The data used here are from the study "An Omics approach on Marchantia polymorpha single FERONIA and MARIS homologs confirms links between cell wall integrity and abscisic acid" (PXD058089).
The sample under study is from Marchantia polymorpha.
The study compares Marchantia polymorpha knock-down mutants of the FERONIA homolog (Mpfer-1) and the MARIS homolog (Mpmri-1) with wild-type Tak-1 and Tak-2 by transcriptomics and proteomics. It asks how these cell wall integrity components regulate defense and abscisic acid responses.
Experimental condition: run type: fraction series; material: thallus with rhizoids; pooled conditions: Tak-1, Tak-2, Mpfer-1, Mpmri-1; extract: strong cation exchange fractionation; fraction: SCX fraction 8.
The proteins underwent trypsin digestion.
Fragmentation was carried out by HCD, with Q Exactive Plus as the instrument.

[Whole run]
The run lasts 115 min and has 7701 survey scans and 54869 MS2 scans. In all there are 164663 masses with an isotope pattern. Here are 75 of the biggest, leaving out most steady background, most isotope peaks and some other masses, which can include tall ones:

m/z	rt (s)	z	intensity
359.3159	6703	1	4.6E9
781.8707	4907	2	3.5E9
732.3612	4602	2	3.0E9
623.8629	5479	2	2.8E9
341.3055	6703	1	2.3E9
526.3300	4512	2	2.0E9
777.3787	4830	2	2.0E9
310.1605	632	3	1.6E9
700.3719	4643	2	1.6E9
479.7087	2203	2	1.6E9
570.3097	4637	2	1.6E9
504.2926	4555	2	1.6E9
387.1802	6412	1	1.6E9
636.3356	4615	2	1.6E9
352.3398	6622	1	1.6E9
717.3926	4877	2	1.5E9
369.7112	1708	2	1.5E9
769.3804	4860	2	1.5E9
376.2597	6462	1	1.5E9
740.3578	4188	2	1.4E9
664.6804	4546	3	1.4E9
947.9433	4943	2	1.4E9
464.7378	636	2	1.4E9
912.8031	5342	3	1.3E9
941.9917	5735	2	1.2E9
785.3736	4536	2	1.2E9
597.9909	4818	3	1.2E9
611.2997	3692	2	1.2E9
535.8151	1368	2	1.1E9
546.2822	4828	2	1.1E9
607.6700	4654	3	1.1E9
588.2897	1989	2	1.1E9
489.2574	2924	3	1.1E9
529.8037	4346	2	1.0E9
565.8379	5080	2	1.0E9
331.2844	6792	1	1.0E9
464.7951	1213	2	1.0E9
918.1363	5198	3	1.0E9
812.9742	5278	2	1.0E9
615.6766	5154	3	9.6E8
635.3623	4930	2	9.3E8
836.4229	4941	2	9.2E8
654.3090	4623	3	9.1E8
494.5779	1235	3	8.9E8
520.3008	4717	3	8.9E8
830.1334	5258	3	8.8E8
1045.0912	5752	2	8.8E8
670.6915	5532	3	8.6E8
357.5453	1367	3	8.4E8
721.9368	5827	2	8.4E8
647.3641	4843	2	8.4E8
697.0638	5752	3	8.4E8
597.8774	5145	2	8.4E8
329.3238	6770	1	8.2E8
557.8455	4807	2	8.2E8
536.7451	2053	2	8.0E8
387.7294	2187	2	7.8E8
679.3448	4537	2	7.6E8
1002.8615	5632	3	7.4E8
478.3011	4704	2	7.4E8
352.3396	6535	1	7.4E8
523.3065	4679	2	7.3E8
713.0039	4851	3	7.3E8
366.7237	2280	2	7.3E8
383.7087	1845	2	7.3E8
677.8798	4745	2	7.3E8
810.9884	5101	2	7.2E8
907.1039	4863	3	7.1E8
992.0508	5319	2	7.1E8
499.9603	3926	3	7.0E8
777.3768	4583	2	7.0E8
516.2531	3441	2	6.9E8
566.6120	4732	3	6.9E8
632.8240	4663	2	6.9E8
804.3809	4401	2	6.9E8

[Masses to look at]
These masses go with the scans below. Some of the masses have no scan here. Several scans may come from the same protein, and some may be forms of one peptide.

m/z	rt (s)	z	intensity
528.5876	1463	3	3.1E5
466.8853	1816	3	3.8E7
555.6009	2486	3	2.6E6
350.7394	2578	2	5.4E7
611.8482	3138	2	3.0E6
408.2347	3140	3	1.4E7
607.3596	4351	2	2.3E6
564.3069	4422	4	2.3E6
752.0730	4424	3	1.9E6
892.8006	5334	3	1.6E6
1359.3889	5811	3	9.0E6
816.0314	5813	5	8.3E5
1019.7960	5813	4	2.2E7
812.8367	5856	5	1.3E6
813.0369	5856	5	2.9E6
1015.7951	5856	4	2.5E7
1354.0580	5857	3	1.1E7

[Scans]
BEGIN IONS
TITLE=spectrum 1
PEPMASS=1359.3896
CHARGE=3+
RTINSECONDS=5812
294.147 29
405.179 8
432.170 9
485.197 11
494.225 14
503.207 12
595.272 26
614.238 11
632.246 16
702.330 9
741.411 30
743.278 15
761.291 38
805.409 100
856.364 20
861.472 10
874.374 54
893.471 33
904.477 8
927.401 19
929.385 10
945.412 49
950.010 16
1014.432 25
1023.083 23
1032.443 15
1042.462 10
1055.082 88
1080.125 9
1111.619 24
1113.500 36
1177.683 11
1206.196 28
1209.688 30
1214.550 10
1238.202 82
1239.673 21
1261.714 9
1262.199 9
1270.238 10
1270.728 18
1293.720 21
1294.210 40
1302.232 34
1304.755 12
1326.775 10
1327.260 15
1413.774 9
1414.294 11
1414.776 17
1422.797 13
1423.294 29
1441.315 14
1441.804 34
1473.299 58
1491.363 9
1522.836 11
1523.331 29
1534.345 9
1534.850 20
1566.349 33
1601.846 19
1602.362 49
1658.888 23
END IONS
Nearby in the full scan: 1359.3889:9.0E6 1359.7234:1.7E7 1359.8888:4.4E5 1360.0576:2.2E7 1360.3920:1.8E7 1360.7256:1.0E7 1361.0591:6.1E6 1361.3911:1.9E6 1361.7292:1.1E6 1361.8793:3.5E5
Fragment matches: y7+ 805.409, y19++ 1055.082, y23++ 1238.202, y27++ 1473.299, b9+ 874.374, b10+ 945.412, y24-NH3++ iso1 1294.210, b8+ 761.291, b12-H2O+ 1113.500, y24++ 1302.232, y16++ 893.471, y29++ 1566.349, y22++ 1209.688, y7-CH4SO+ 741.411, y28++ iso1 1523.331, y2+ 294.147, y26++ iso1 1423.294, y23-CH4SO++ 1206.196, y5+ 595.272, b11-H2O+ 1014.432, y20++ 1111.619, y19-CH4SO++ 1023.083, y24-NH3++ 1293.720, b9-H2O+ 856.364, b10-H2O+ 927.401, b7+ 632.246, y17++ 950.010, b8-H2O+ 743.278, b11+ 1032.443, y4+ 494.225, y27-CH4SO++ 1441.315, y26++ 1422.797, b6+ 503.207, y28++ 1522.836, b7-H2O+ 614.238, y26-NH3++ 1414.294, y22-CH4SO++ 1177.683, b6-H2O+ 485.197, y16-CH4SO++ 861.472, b13-H2O+ 1214.550, y13+ 1413.774, b5+ 432.170, y3-H2O+ 405.179, y8+ 904.477
Proposed peptide: AGDSTAEELASVTQLQGPVLPIISERPAVELVPITAEM[Oxidation]K
Match probability: 99%
Also possible: n/a
Source protein: 60S ribosomal protein L13 (AXG93_891s1000, A0A176VM06)

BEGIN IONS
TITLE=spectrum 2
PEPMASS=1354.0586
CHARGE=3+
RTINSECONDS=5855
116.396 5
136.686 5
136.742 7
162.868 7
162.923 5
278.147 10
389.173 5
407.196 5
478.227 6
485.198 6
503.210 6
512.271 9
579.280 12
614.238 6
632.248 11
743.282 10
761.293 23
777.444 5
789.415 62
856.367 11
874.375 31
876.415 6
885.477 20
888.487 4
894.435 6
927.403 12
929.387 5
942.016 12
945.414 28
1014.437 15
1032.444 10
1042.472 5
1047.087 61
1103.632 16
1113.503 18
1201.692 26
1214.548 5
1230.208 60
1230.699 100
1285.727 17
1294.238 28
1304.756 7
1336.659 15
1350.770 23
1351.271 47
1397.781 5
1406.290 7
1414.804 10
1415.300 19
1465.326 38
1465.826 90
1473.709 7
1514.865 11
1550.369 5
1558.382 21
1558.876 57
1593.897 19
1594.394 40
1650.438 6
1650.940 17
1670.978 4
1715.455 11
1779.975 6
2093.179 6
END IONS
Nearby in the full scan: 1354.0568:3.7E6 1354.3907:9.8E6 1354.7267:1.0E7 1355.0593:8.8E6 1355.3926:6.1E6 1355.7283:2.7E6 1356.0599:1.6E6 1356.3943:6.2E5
Against scan 1, this peptide measures about 15.99 Da lighter. The peaks in common include scan 1's b6+, b7+, b8+, b9+, b10+ and b11+. Shifted by that mass: that scan's y4+ to 478.227, y5+ to 579.280, y7+ to 789.415, y8+ to 888.487, y13+ to 1397.781.
Fragment matches: y23++ iso1 1230.699, y27++ iso1 1465.826, y7+ 789.415, y19++ 1047.087, y23++ 1230.208, y29++ iso1 1558.876, y25++ iso1 1351.271, y30++ iso1 1594.394, y27++ 1465.326, b9+ 874.375, y24++ 1294.238, b10+ 945.414, y22++ 1201.692, y25++ 1350.770, b8+ 761.293, y29++ 1558.382, y16++ 885.477, y26++ iso1 1415.300, y30++ 1593.897, b12-H2O+ 1113.503, y31++ iso1 1650.940, y24-NH3++ 1285.727, y20++ 1103.632, b11-H2O+ 1014.437, b10-H2O+ 927.403, y5+ 579.280, y17++ 942.016, y28++ 1514.865, b9-H2O+ 856.367, b7+ 632.248, b8-H2O+ 743.282, y26++ 1414.804, b11+ 1032.444, internal PITAE 512.271, b15+ 1473.709, y26-NH3++ 1406.290, y4+ 478.227, y19+ 2093.179, b6-H2O+ 485.198, b6+ 503.210, b7-H2O+ 614.238, y31++ 1650.438, y3+ 407.196, y13+ 1397.781, b13-H2O+ 1214.548, y14++ 777.444, y8+ 888.487
Proposed peptide: AGDSTAEELASVTQLQGPVLPIISERPAVELVPITAEMK
Match probability: 99%
Also possible: n/a
Source protein: 60S ribosomal protein L13 (AXG93_891s1000, A0A176VM06)

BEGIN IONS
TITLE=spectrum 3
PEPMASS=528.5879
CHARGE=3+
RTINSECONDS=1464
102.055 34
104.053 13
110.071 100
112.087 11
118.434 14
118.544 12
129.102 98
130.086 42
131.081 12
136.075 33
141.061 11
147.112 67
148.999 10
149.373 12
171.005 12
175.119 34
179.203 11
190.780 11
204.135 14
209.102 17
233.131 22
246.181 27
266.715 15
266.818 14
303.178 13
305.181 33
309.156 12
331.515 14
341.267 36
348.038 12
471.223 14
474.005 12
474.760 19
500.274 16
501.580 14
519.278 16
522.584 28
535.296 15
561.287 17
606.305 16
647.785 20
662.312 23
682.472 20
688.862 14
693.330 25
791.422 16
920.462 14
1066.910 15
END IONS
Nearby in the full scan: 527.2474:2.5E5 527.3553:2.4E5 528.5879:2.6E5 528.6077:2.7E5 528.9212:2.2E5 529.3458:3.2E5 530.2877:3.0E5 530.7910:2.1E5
Fragment matches: Imm-H 110.071, y1-H2O+ 129.102, y1+ 147.112, y1-NH3+ 130.086, y3+ 305.181, precursor-H2O+++ 522.584, y7+ 693.330, y12++ 662.312, a2+ 233.131, y5+ 519.278, y6+ 606.305, y9-NH3++ 471.223, y2+ 204.135, Imm-M 104.053
Proposed peptide: M[Oxidation]LHDLQHSSVDTGK
Match probability: 90%
Also possible: n/a
Source protein: MHD1 domain-containing protein (AXG93_2997s1100, A0A176VSY2)

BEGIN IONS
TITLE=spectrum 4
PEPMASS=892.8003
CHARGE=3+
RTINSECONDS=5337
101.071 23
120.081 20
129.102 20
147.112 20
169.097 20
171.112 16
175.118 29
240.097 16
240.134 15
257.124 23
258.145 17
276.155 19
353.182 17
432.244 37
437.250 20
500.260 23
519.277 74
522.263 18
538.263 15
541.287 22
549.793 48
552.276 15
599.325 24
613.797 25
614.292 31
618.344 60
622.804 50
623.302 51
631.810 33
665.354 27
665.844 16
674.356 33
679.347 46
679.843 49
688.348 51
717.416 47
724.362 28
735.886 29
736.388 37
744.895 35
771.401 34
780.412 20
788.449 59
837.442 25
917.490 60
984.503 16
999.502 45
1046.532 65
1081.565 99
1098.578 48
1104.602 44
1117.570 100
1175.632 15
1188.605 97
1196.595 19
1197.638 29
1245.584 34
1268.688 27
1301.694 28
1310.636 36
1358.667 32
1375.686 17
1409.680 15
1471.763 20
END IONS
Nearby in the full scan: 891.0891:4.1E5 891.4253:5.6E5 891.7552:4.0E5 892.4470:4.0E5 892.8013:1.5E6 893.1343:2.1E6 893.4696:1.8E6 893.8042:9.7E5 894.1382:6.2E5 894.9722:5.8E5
Fragment matches: y11+ 1117.570, y12+ 1188.605, y5+ 519.277, y10+ 1046.532, y6+ 618.344, y9+ 917.490, y8+ 788.449, b12-NH3++ 623.302, b13++ 688.348, b12-H2O++ 622.804, b13-NH3++ 679.843, y7+ 717.416, b13-H2O++ 679.347, b14-H2O++ iso1 736.388, y4+ 432.244, b14++ 744.895, b12-NH3+ 1245.584, b12++ 631.810, b13-NH3+ 1358.667, b14-H2O++ 735.886, y13+ 1301.694, b2+ 257.124, a1+ 101.071, b15++ 780.412, y1-H2O+ 129.102, y1+ 147.112, b14-NH3+ 1471.763, y2+ 276.155, y2-H2O+ 258.145, b3-NH3+ 353.182, b13+ 1375.686, b2-NH3+ 240.097, internal LG 171.112, b5-NH3+ 538.263
Proposed peptide: QQLGQPHESVTGLLAAEEAVVSGVEK
Match probability: 99%
Also possible: n/a
Source protein: SWI/SNF complex subunit SWI3D (AXG93_3986s1110, A0A176VTG7)

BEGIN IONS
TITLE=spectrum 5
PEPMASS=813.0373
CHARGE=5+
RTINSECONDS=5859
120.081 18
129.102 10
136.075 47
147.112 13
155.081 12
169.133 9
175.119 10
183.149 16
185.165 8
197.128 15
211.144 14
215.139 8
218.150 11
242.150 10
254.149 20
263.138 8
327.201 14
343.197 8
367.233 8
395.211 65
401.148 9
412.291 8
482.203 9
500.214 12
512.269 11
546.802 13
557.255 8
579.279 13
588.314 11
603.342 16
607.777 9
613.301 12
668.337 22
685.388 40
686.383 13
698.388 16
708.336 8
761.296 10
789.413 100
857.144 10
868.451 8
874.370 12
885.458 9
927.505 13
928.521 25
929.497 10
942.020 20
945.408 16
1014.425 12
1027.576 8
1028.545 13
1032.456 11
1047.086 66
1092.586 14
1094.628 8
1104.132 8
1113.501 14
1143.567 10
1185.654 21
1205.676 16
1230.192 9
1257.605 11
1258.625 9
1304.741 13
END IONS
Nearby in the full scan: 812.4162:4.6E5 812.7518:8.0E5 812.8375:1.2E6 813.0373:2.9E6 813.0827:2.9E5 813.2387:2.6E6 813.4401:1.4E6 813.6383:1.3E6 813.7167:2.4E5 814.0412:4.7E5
Fragment matches: y7+ 789.413, y19++ 1047.086, y7++ 395.211, internal GPV 254.149, y17++ 942.020, y19+++ 698.388, b10+ 945.408, b12-H2O+ 1113.501, y1+ 147.112, y5+ 579.279, b11-H2O+ 1014.425, b9+ 874.370, b11+ 1032.456, internal PITAE 512.269, y1-H2O+ 129.102, b8+ 761.296, y23++ 1230.192, internal TQL 343.197, y20-H2O++ 1094.628, internal GPVL 367.233
Proposed peptide: AGDSTAEELASVTQLQGPVLPIISERPAVELVPITAEMK picked at isotope +1
Match probability: 90%
Also possible: n/a
Source protein: 60S ribosomal protein L13 (AXG93_891s1000, A0A176VM06)

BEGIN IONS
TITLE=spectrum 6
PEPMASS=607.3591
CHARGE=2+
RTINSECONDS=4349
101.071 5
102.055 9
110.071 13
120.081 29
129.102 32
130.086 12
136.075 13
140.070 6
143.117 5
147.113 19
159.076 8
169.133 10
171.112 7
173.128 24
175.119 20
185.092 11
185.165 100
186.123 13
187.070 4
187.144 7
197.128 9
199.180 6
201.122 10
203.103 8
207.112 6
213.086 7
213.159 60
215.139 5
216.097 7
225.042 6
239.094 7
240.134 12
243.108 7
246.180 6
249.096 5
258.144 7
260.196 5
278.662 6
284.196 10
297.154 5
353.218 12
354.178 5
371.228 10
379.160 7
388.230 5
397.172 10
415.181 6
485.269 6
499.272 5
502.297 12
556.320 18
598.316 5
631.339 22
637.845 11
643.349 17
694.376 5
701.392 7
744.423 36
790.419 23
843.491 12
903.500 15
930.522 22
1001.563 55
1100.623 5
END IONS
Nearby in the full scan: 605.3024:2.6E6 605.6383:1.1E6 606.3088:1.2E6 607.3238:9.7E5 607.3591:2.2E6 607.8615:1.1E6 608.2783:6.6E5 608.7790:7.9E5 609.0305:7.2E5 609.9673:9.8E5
Fragment matches: a2+ 185.165, b2+ 213.159, y9+ 1001.563, y6+ 744.423, y1-H2O+ 129.102, y8+ 930.522, y5+ 631.339, y1+ 147.113, y1-NH3+ 130.086, internal VAS-H2O 240.134, b4-H2O+ 353.218, y4+ 502.297, y7+ 843.491, b4+ 371.228, b3+ 284.196, Imm-E 102.055, internal AS 159.076, internal VA 171.112, internal VAS 258.144, internal NQ 243.108, y4-NH3+ 485.269, Imm-Q 101.071, y2+ 260.196, internal VA-CO 143.117, y10+ 1100.623
Proposed peptide: LVASVIENQLK
Match probability: 99%
Also possible: n/a
Source protein: SWI/SNF complex subunit SWI3D (AXG93_3986s1110, A0A176VTG7)

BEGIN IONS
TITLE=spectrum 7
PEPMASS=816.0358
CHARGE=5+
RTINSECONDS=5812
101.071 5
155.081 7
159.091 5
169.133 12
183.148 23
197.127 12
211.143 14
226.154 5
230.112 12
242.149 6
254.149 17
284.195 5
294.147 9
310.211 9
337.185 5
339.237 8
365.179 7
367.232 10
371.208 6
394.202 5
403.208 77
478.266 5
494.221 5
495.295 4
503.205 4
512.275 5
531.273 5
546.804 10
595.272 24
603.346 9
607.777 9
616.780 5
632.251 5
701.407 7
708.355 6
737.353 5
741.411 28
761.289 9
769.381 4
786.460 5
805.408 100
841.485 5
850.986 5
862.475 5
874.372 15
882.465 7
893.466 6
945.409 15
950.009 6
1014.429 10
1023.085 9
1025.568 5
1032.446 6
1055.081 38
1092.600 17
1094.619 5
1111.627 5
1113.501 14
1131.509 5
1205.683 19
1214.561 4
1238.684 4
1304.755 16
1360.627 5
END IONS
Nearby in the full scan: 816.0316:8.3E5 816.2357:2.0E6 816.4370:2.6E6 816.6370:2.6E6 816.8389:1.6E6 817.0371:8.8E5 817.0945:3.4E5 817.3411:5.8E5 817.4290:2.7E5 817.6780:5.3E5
The same neutral mass as scan 1, at another charge and at about the same time. Recurring here: scan 1's y2+, y4+, y5+, y7+, y16++, y17++, y19++ and y20++.
Fragment matches: y7+ 805.408, y7++ 403.208, y19++ 1055.081, y20+++ 741.411, y5+ 595.272, internal LP-CO 183.148, internal GPV 254.149, b10+ 945.409, b9+ 874.372, internal LP 211.143, b12-H2O+ 1113.501, internal PV 197.127, internal TQ 230.112, internal PV-CO 169.133, b11-H2O+ 1014.429, internal GPVL 367.232, internal PVL 310.211, y19-CH4SO++ 1023.085, y2+ 294.147, b8+ 761.289, internal GP 155.081, y6+ 708.355, b11+ 1032.446, y7-CH4SO++ 371.208, y16++ 893.466, y17++ 950.009, internal QL 242.149, y20++ 1111.627, y7-H2O++ 394.202, y5-CH4SO+ 531.273, a2+ 101.071, b14+ 1360.627, b12+ 1131.509, y4+ 494.221, b7+ 632.251, b6+ 503.205, b13-H2O+ 1214.561
Proposed peptide: AGDSTAEELASVTQLQGPVLPIISERPAVELVPITAEM[Oxidation]K
Match probability: 90%
Also possible: n/a
Source protein: 60S ribosomal protein L13 (AXG93_891s1000, A0A176VM06)

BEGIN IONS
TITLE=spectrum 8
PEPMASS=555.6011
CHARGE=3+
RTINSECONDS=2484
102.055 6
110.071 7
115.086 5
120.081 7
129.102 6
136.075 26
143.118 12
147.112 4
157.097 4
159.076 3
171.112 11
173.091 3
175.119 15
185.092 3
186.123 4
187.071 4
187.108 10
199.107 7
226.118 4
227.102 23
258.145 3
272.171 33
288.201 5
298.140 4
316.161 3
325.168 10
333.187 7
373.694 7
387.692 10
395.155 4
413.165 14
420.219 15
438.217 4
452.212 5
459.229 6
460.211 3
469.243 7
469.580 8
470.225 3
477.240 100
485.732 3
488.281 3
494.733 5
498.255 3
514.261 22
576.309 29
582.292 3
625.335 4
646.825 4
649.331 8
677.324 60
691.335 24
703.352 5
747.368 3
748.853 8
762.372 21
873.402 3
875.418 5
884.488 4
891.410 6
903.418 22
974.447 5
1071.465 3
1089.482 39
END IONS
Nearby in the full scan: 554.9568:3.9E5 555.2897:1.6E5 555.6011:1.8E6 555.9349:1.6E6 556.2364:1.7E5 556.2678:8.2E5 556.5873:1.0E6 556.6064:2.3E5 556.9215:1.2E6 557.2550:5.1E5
Fragment matches: y5+ 477.240, b5+ 677.324, b9+ 1089.482, y6+ 576.309, Imm-Y 136.075, y7+ 691.335, internal PE 227.102, b4+ 514.261, b7+ 903.418, y8+ 762.372, y4+ 420.219, y1+ 175.119, internal PEAD 413.165, b6++ 387.692, a5+ 649.331, internal PE-CO 199.107, y3+ 333.187, internal VG-CO 129.102, y9+ 891.410, Imm-E 102.055, y5-H2O+ 459.229, a7+ 875.418, b7++ 452.212, y10++ 494.733, b8+ 974.447, internal PEA 298.140, internal AD 187.071, internal VG 157.097, internal SA 159.076, y3-NH3+ 316.161, y9-H2O+ 873.402, b9-H2O+ 1071.465, y5-NH3+ 460.211, y10-H2O++ 485.732
Proposed peptide: LRDEYPEADVGSASR
Match probability: 99%
Also possible: n/a
Source protein: MHD1 domain-containing protein (AXG93_2997s1100, A0A176VSY2)

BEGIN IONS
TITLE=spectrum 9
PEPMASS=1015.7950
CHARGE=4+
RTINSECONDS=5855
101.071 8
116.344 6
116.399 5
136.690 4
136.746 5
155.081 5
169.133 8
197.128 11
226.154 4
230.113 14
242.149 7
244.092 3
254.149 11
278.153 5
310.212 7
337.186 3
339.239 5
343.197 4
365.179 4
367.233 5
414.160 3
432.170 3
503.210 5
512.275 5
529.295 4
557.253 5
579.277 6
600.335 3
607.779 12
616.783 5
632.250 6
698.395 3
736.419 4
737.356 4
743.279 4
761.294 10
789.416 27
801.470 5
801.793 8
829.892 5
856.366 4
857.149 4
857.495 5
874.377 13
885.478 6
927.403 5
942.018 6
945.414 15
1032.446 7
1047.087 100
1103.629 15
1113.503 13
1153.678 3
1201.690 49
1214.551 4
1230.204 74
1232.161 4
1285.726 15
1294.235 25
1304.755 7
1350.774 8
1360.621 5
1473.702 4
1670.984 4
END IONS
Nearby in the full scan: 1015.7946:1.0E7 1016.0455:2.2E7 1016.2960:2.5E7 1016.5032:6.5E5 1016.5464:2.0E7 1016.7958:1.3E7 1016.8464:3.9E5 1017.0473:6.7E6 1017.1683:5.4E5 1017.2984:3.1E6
The same neutral mass as scan 2, in a different charge state and at about the same time. Shared peaks include that scan's y16++, y17++, y19++, y20++, y22++, y23++, y24++ and y25++.
Fragment matches: y19++ 1047.087, y23++ 1230.204, y22++ 1201.690, y7+ 789.416, y24++ 1294.235, b10+ 945.414, y24-NH3++ 1285.726, y20++ 1103.629, internal TQ 230.113, b12-H2O+ 1113.503, b9+ 874.377, internal PV 197.128, internal GPV 254.149, b8+ 761.294, y25++ 1350.774, a2+ 101.071, internal PV-CO 169.133, b11+ 1032.446, internal PVL 310.212, internal QL 242.149, y17++ 942.018, y16++ 885.478, y5+ 579.277, b7+ 632.250, internal GPVL 367.233, y2+ 278.153, b10-H2O+ 927.403, y22+++ 801.470, internal GP 155.081, b14+ 1360.621, b6+ 503.210, b13-H2O+ 1214.551, b15+ 1473.702, internal TQL 343.197, b8-H2O+ 743.279, b9-H2O+ 856.366, y19+++ 698.395, b5+ 432.170, b3+ 244.092, b5-H2O+ 414.160
Proposed peptide: AGDSTAEELASVTQLQGPVLPIISERPAVELVPITAEMK
Match probability: 99%
Also possible: n/a
Source protein: 60S ribosomal protein L13 (AXG93_891s1000, A0A176VM06)

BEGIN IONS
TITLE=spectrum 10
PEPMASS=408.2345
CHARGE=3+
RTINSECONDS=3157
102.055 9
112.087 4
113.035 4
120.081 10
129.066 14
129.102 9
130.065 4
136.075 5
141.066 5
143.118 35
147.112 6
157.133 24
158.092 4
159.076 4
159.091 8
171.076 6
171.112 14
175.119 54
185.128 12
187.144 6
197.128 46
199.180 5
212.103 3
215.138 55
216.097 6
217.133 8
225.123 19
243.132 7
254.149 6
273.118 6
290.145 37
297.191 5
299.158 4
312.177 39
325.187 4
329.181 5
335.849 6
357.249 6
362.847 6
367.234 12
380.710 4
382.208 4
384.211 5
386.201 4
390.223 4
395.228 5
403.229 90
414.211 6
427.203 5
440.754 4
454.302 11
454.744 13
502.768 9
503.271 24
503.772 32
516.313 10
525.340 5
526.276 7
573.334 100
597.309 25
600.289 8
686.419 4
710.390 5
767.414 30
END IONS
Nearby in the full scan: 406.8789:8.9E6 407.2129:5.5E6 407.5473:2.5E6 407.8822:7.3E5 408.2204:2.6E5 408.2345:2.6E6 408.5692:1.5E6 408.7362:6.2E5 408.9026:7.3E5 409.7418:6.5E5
Fragment matches: y1+ 175.119, y2+ 312.177, y7+ 767.414, y5+ 597.309, a2+ 157.133, b2+ 185.128, y4+ 526.276, y6+ 710.390, y3+ 427.203, y7++ 384.211, internal GTIG 329.181, b4-H2O+ 325.187, Imm-R-NH3 112.087, y1-NH3+ 158.092, y8++ 440.754, y5++ 299.158
Proposed peptide: LAGTIGIAVDHR
Match probability: 99%
Also possible: n/a
Source protein: 60S ribosomal protein L13 (AXG93_891s1000, A0A176VM06)

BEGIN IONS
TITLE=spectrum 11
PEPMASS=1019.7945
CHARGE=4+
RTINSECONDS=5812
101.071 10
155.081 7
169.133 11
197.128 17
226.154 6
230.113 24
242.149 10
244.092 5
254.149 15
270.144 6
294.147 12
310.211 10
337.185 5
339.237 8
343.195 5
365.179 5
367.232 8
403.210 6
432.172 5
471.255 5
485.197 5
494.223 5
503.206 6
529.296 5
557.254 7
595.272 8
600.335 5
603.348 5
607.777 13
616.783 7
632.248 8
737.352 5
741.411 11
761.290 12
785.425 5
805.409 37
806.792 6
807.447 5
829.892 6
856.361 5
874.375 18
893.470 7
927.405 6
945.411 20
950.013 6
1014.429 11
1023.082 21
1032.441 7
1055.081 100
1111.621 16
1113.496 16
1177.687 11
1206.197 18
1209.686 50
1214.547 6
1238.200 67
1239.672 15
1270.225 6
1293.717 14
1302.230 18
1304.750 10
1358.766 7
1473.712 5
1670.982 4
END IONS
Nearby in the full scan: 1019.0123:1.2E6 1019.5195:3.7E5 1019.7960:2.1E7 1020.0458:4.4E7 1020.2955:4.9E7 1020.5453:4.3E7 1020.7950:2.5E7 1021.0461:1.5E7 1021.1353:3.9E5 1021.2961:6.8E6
Same neutral mass as scan 1, in a different charge state and at about the same time. Recurring here: that scan's y7+, y16++, y17++, y19++, y20++, y22++, y23++ and y24++.
Fragment matches: y19++ 1055.081, y23++ 1238.200, y22++ 1209.686, y7+ 805.409, internal TQ 230.113, y19-CH4SO++ 1023.082, b10+ 945.411, b9+ 874.375, y24++ 1302.230, y23-CH4SO++ 1206.197, internal PV 197.128, y20++ 1111.621, b12-H2O+ 1113.496, internal GPV 254.149, y24-NH3++ 1293.717, y2+ 294.147, b8+ 761.290, y22-CH4SO++ 1177.687, y20+++ 741.411, b11-H2O+ 1014.429, internal PV-CO 169.133, a2+ 101.071, internal PVL 310.211, internal QL 242.149, b7+ 632.248, y5+ 595.272, internal GPVL 367.232, y16++ 893.470, b11+ 1032.441, y25++ 1358.766, internal GP 155.081, y17++ 950.013, y24-CH4SO++ 1270.225, b6+ 503.206, b10-H2O+ 927.405, b13-H2O+ 1214.547, y22+++ 806.792, y7++ 403.210, internal TQL 343.195, b15+ 1473.712, b9-H2O+ 856.361, internal TQLQ 471.255, b3+ 244.092, b6-H2O+ 485.197, y4+ 494.223, b5+ 432.172, y14++ 785.425
Proposed peptide: AGDSTAEELASVTQLQGPVLPIISERPAVELVPITAEM[Oxidation]K
Match probability: 99%
Also possible: n/a
Source protein: 60S ribosomal protein L13 (AXG93_891s1000, A0A176VM06)

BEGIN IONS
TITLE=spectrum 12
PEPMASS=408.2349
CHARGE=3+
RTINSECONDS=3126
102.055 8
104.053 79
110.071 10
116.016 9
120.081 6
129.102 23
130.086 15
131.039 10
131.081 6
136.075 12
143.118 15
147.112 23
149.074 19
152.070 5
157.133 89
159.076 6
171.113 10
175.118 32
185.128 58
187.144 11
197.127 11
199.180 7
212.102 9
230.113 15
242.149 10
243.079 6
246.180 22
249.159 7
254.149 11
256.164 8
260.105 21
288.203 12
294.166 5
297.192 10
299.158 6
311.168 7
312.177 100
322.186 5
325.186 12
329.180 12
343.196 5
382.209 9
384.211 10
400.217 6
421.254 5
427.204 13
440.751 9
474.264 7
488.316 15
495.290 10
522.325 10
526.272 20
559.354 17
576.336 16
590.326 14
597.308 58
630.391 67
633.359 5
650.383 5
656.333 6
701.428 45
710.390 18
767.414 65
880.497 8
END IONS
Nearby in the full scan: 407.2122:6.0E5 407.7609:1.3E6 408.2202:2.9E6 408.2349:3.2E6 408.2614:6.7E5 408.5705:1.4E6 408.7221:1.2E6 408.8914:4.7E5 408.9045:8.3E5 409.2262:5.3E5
Same precursor as scan 10. Shared peaks include scan 10's y3+, y4+, y5+, y5++, y6+, y7+, y7++ and y8++.
Fragment matches: y2+ 312.177, a2+ 157.133, y7+ 767.414, b2+ 185.128, y5+ 597.308, y1+ 175.118, y4+ 526.272, y6+ 710.390, internal AGT 230.113, internal IG-CO 143.118, y3+ 427.204, b4-H2O+ 325.186, internal GTIG 329.180, b3+ 242.149, b6-H2O+ 495.290, Imm-H 110.071, y7++ 384.211, internal IG 171.113, internal AGT-H2O 212.102, y8++ 440.751, y8+ 880.497, internal GT 159.076, y5++ 299.158, internal GT-CO 131.081, b4+ 343.196, y2-H2O+ 294.166
Proposed peptide: LAGTIGIAVDHR
Match probability: 99%
Also possible: n/a
Source protein: 60S ribosomal protein L13 (AXG93_891s1000, A0A176VM06)

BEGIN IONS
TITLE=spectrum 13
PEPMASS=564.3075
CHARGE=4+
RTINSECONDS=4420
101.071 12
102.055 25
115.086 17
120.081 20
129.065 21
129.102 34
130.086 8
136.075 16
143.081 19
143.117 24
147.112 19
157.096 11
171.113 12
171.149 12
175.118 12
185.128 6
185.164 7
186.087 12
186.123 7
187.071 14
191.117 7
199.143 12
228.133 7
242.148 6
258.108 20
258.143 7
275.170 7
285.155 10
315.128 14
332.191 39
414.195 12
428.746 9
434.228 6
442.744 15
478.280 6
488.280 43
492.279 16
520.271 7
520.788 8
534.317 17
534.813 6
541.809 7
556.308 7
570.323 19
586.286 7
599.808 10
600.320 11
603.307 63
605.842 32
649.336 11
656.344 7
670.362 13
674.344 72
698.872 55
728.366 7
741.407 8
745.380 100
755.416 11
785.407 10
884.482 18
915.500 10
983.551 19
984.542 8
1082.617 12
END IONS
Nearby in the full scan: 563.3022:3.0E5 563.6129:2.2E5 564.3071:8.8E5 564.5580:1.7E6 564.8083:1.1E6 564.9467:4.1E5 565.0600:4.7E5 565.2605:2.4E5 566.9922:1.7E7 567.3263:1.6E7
Fragment matches: y8+ 745.380, y7+ 674.344, y6+ 603.307, b14++ 698.872, y5+ 488.280, y3+ 332.191, b2++ 129.102, b12++ 605.842, Imm-E 102.055, internal VA-CO 143.117, internal GA 129.065, internal GAE 258.108, b11++ 570.323, y1+ 147.112, b9+ 983.551, internal AA 143.081, b8+ 884.482, internal AA-CO 115.086, b9++ 492.279, b8++ 442.744, internal EG 187.071, internal GAEG 315.128, b13++ 670.362, internal VV-CO 171.149, internal AN 186.087, internal EVAN 414.195, internal VV 199.143, Imm-Q 101.071, b10+ 1082.617, internal VA 171.113, internal VG 157.096, b15++ 755.416, b7+ 785.407, internal VAN 285.155, y1-NH3+ 130.086, y2-NH3+ 258.143, internal VGA 228.133, y6-NH3+ 586.286, b10++ 541.809, y2+ 275.170, internal GIA 242.148, internal IA 185.128, b8-NH3++ 434.228
Proposed peptide: KKDEVANVVVGAEGIAADGVGQK
Match probability: 99%
Also possible: n/a
Source protein: SWI/SNF complex subunit SWI3D (AXG93_3986s1110, A0A176VTG7)

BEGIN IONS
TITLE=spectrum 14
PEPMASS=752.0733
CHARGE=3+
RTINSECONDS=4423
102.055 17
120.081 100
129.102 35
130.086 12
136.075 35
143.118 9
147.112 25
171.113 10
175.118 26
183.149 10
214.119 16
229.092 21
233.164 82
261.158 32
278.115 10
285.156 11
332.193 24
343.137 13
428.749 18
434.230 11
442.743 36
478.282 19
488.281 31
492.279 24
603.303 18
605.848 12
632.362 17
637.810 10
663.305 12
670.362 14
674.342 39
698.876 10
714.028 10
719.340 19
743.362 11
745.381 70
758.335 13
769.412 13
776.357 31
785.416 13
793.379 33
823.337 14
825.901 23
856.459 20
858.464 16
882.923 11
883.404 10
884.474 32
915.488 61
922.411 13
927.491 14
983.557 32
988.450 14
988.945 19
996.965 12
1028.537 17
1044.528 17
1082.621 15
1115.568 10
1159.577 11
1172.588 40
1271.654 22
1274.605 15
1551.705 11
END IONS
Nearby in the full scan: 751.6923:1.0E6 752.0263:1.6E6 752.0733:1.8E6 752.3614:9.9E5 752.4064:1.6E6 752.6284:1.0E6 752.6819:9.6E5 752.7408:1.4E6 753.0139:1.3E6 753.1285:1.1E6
The same neutral mass as scan 13, in a different charge state and at about the same time. Recurring here: that scan's b13++, b14++, y1+, y3+, y5+, y6+, y7+ and y8+.
Fragment matches: y8+ 745.381, y10+ 915.488, y13+ 1172.588, y7+ 674.342, b8++ 442.743, b2++ 129.102, b8+ 884.474, b9+ 983.557, y5+ 488.281, y1+ 147.112, y3+ 332.193, b9++ 492.279, y14+ 1271.654, y6+ 603.303, y11+ 1044.528, Imm-E 102.055, y9+ 858.464, internal NV 214.119, b10+ 1082.621, b13++ 670.362, b7+ 785.416, y1-NH3+ 130.086, b12++ 605.848, internal VAN 285.156, b8-NH3++ 434.230, b14++ 698.876, y12+ 1115.568, internal VA 171.113, internal VA-CO 143.118
Proposed peptide: KKDEVANVVVGAEGIAADGVGQK
Match probability: 99%
Also possible: n/a
Source protein: SWI/SNF complex subunit SWI3D (AXG93_3986s1110, A0A176VTG7)
Further peaks fit a co-eluting peptide: FLNNNVNYDMTASHGVESLK (3+, m/z 751.69): b2+ 261.158, y6+ 632.362, y9+ 927.491, y10+ 1028.537, y11+ 1159.577, y12+ 1274.605, y14+ 1551.705

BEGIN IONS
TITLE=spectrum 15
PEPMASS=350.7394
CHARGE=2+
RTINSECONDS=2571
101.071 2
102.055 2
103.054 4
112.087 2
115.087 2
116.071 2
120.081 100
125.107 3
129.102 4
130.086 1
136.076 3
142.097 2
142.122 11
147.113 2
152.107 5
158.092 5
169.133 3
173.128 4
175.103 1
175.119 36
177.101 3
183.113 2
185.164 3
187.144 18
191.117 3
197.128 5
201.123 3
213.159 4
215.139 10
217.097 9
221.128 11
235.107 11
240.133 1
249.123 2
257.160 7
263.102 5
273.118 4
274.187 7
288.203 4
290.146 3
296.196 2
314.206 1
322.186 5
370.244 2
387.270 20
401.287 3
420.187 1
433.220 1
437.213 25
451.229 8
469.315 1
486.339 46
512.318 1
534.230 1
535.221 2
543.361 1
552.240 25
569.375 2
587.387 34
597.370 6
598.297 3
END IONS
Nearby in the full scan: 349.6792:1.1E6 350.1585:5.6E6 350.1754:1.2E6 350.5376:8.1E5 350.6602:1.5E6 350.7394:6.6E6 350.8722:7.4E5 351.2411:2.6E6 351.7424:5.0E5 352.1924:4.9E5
Fragment matches: no ion series assigned
Proposed peptide: no confident match

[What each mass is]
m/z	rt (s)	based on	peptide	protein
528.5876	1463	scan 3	M[Oxidation]LHDLQHSSVDTGK	MHD1 domain-containing protein (A0A176VSY2)
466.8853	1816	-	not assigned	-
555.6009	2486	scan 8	LRDEYPEADVGSASR	MHD1 domain-containing protein (A0A176VSY2)
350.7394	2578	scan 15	not assigned	-
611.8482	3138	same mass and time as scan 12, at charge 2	LAGTIGIAVDHR	60S ribosomal protein L13 (A0A176VM06)
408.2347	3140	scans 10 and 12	LAGTIGIAVDHR	60S ribosomal protein L13 (A0A176VM06)
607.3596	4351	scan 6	LVASVIENQLK	SWI/SNF complex subunit SWI3D (A0A176VTG7)
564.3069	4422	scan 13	KKDEVANVVVGAEGIAADGVGQK	SWI/SNF complex subunit SWI3D (A0A176VTG7)
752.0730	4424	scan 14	KKDEVANVVVGAEGIAADGVGQK	SWI/SNF complex subunit SWI3D (A0A176VTG7)
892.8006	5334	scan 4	QQLGQPHESVTGLLAAEEAVVSGVEK	SWI/SNF complex subunit SWI3D (A0A176VTG7)
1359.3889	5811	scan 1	AGDSTAEELASVTQLQGPVLPIISERPAVELVPITAEM[Oxidation]K	60S ribosomal protein L13 (A0A176VM06)
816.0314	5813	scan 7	AGDSTAEELASVTQLQGPVLPIISERPAVELVPITAEM[Oxidation]K	60S ribosomal protein L13 (A0A176VM06)
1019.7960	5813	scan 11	AGDSTAEELASVTQLQGPVLPIISERPAVELVPITAEM[Oxidation]K	60S ribosomal protein L13 (A0A176VM06)
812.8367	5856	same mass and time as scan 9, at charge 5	AGDSTAEELASVTQLQGPVLPIISERPAVELVPITAEMK	60S ribosomal protein L13 (A0A176VM06)
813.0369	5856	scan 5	AGDSTAEELASVTQLQGPVLPIISERPAVELVPITAEMK picked at isotope +1	60S ribosomal protein L13 (A0A176VM06)
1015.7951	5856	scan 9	AGDSTAEELASVTQLQGPVLPIISERPAVELVPITAEMK	60S ribosomal protein L13 (A0A176VM06)
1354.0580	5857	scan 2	AGDSTAEELASVTQLQGPVLPIISERPAVELVPITAEMK	60S ribosomal protein L13 (A0A176VM06)

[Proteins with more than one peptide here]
- Scans 1, 2, 5, 7, 9, 10, 11 and 12: 2 peptides of 60S ribosomal protein L13 (AXG93_891s1000, A0A176VM06). These scans cover residues 89-100 and 135-173 of its 208 residues.
- Scans 3 and 8: 2 peptides of MHD1 domain-containing protein (AXG93_2997s1100, A0A176VSY2). These scans cover residues 199-212 and 898-912 of its 963 residues.
- Scans 4, 6, 13 and 14: 3 peptides of SWI/SNF complex subunit SWI3D (AXG93_3986s1110, A0A176VTG7). These scans cover residues 141-166, 776-798 and 852-862 of its 1024 residues.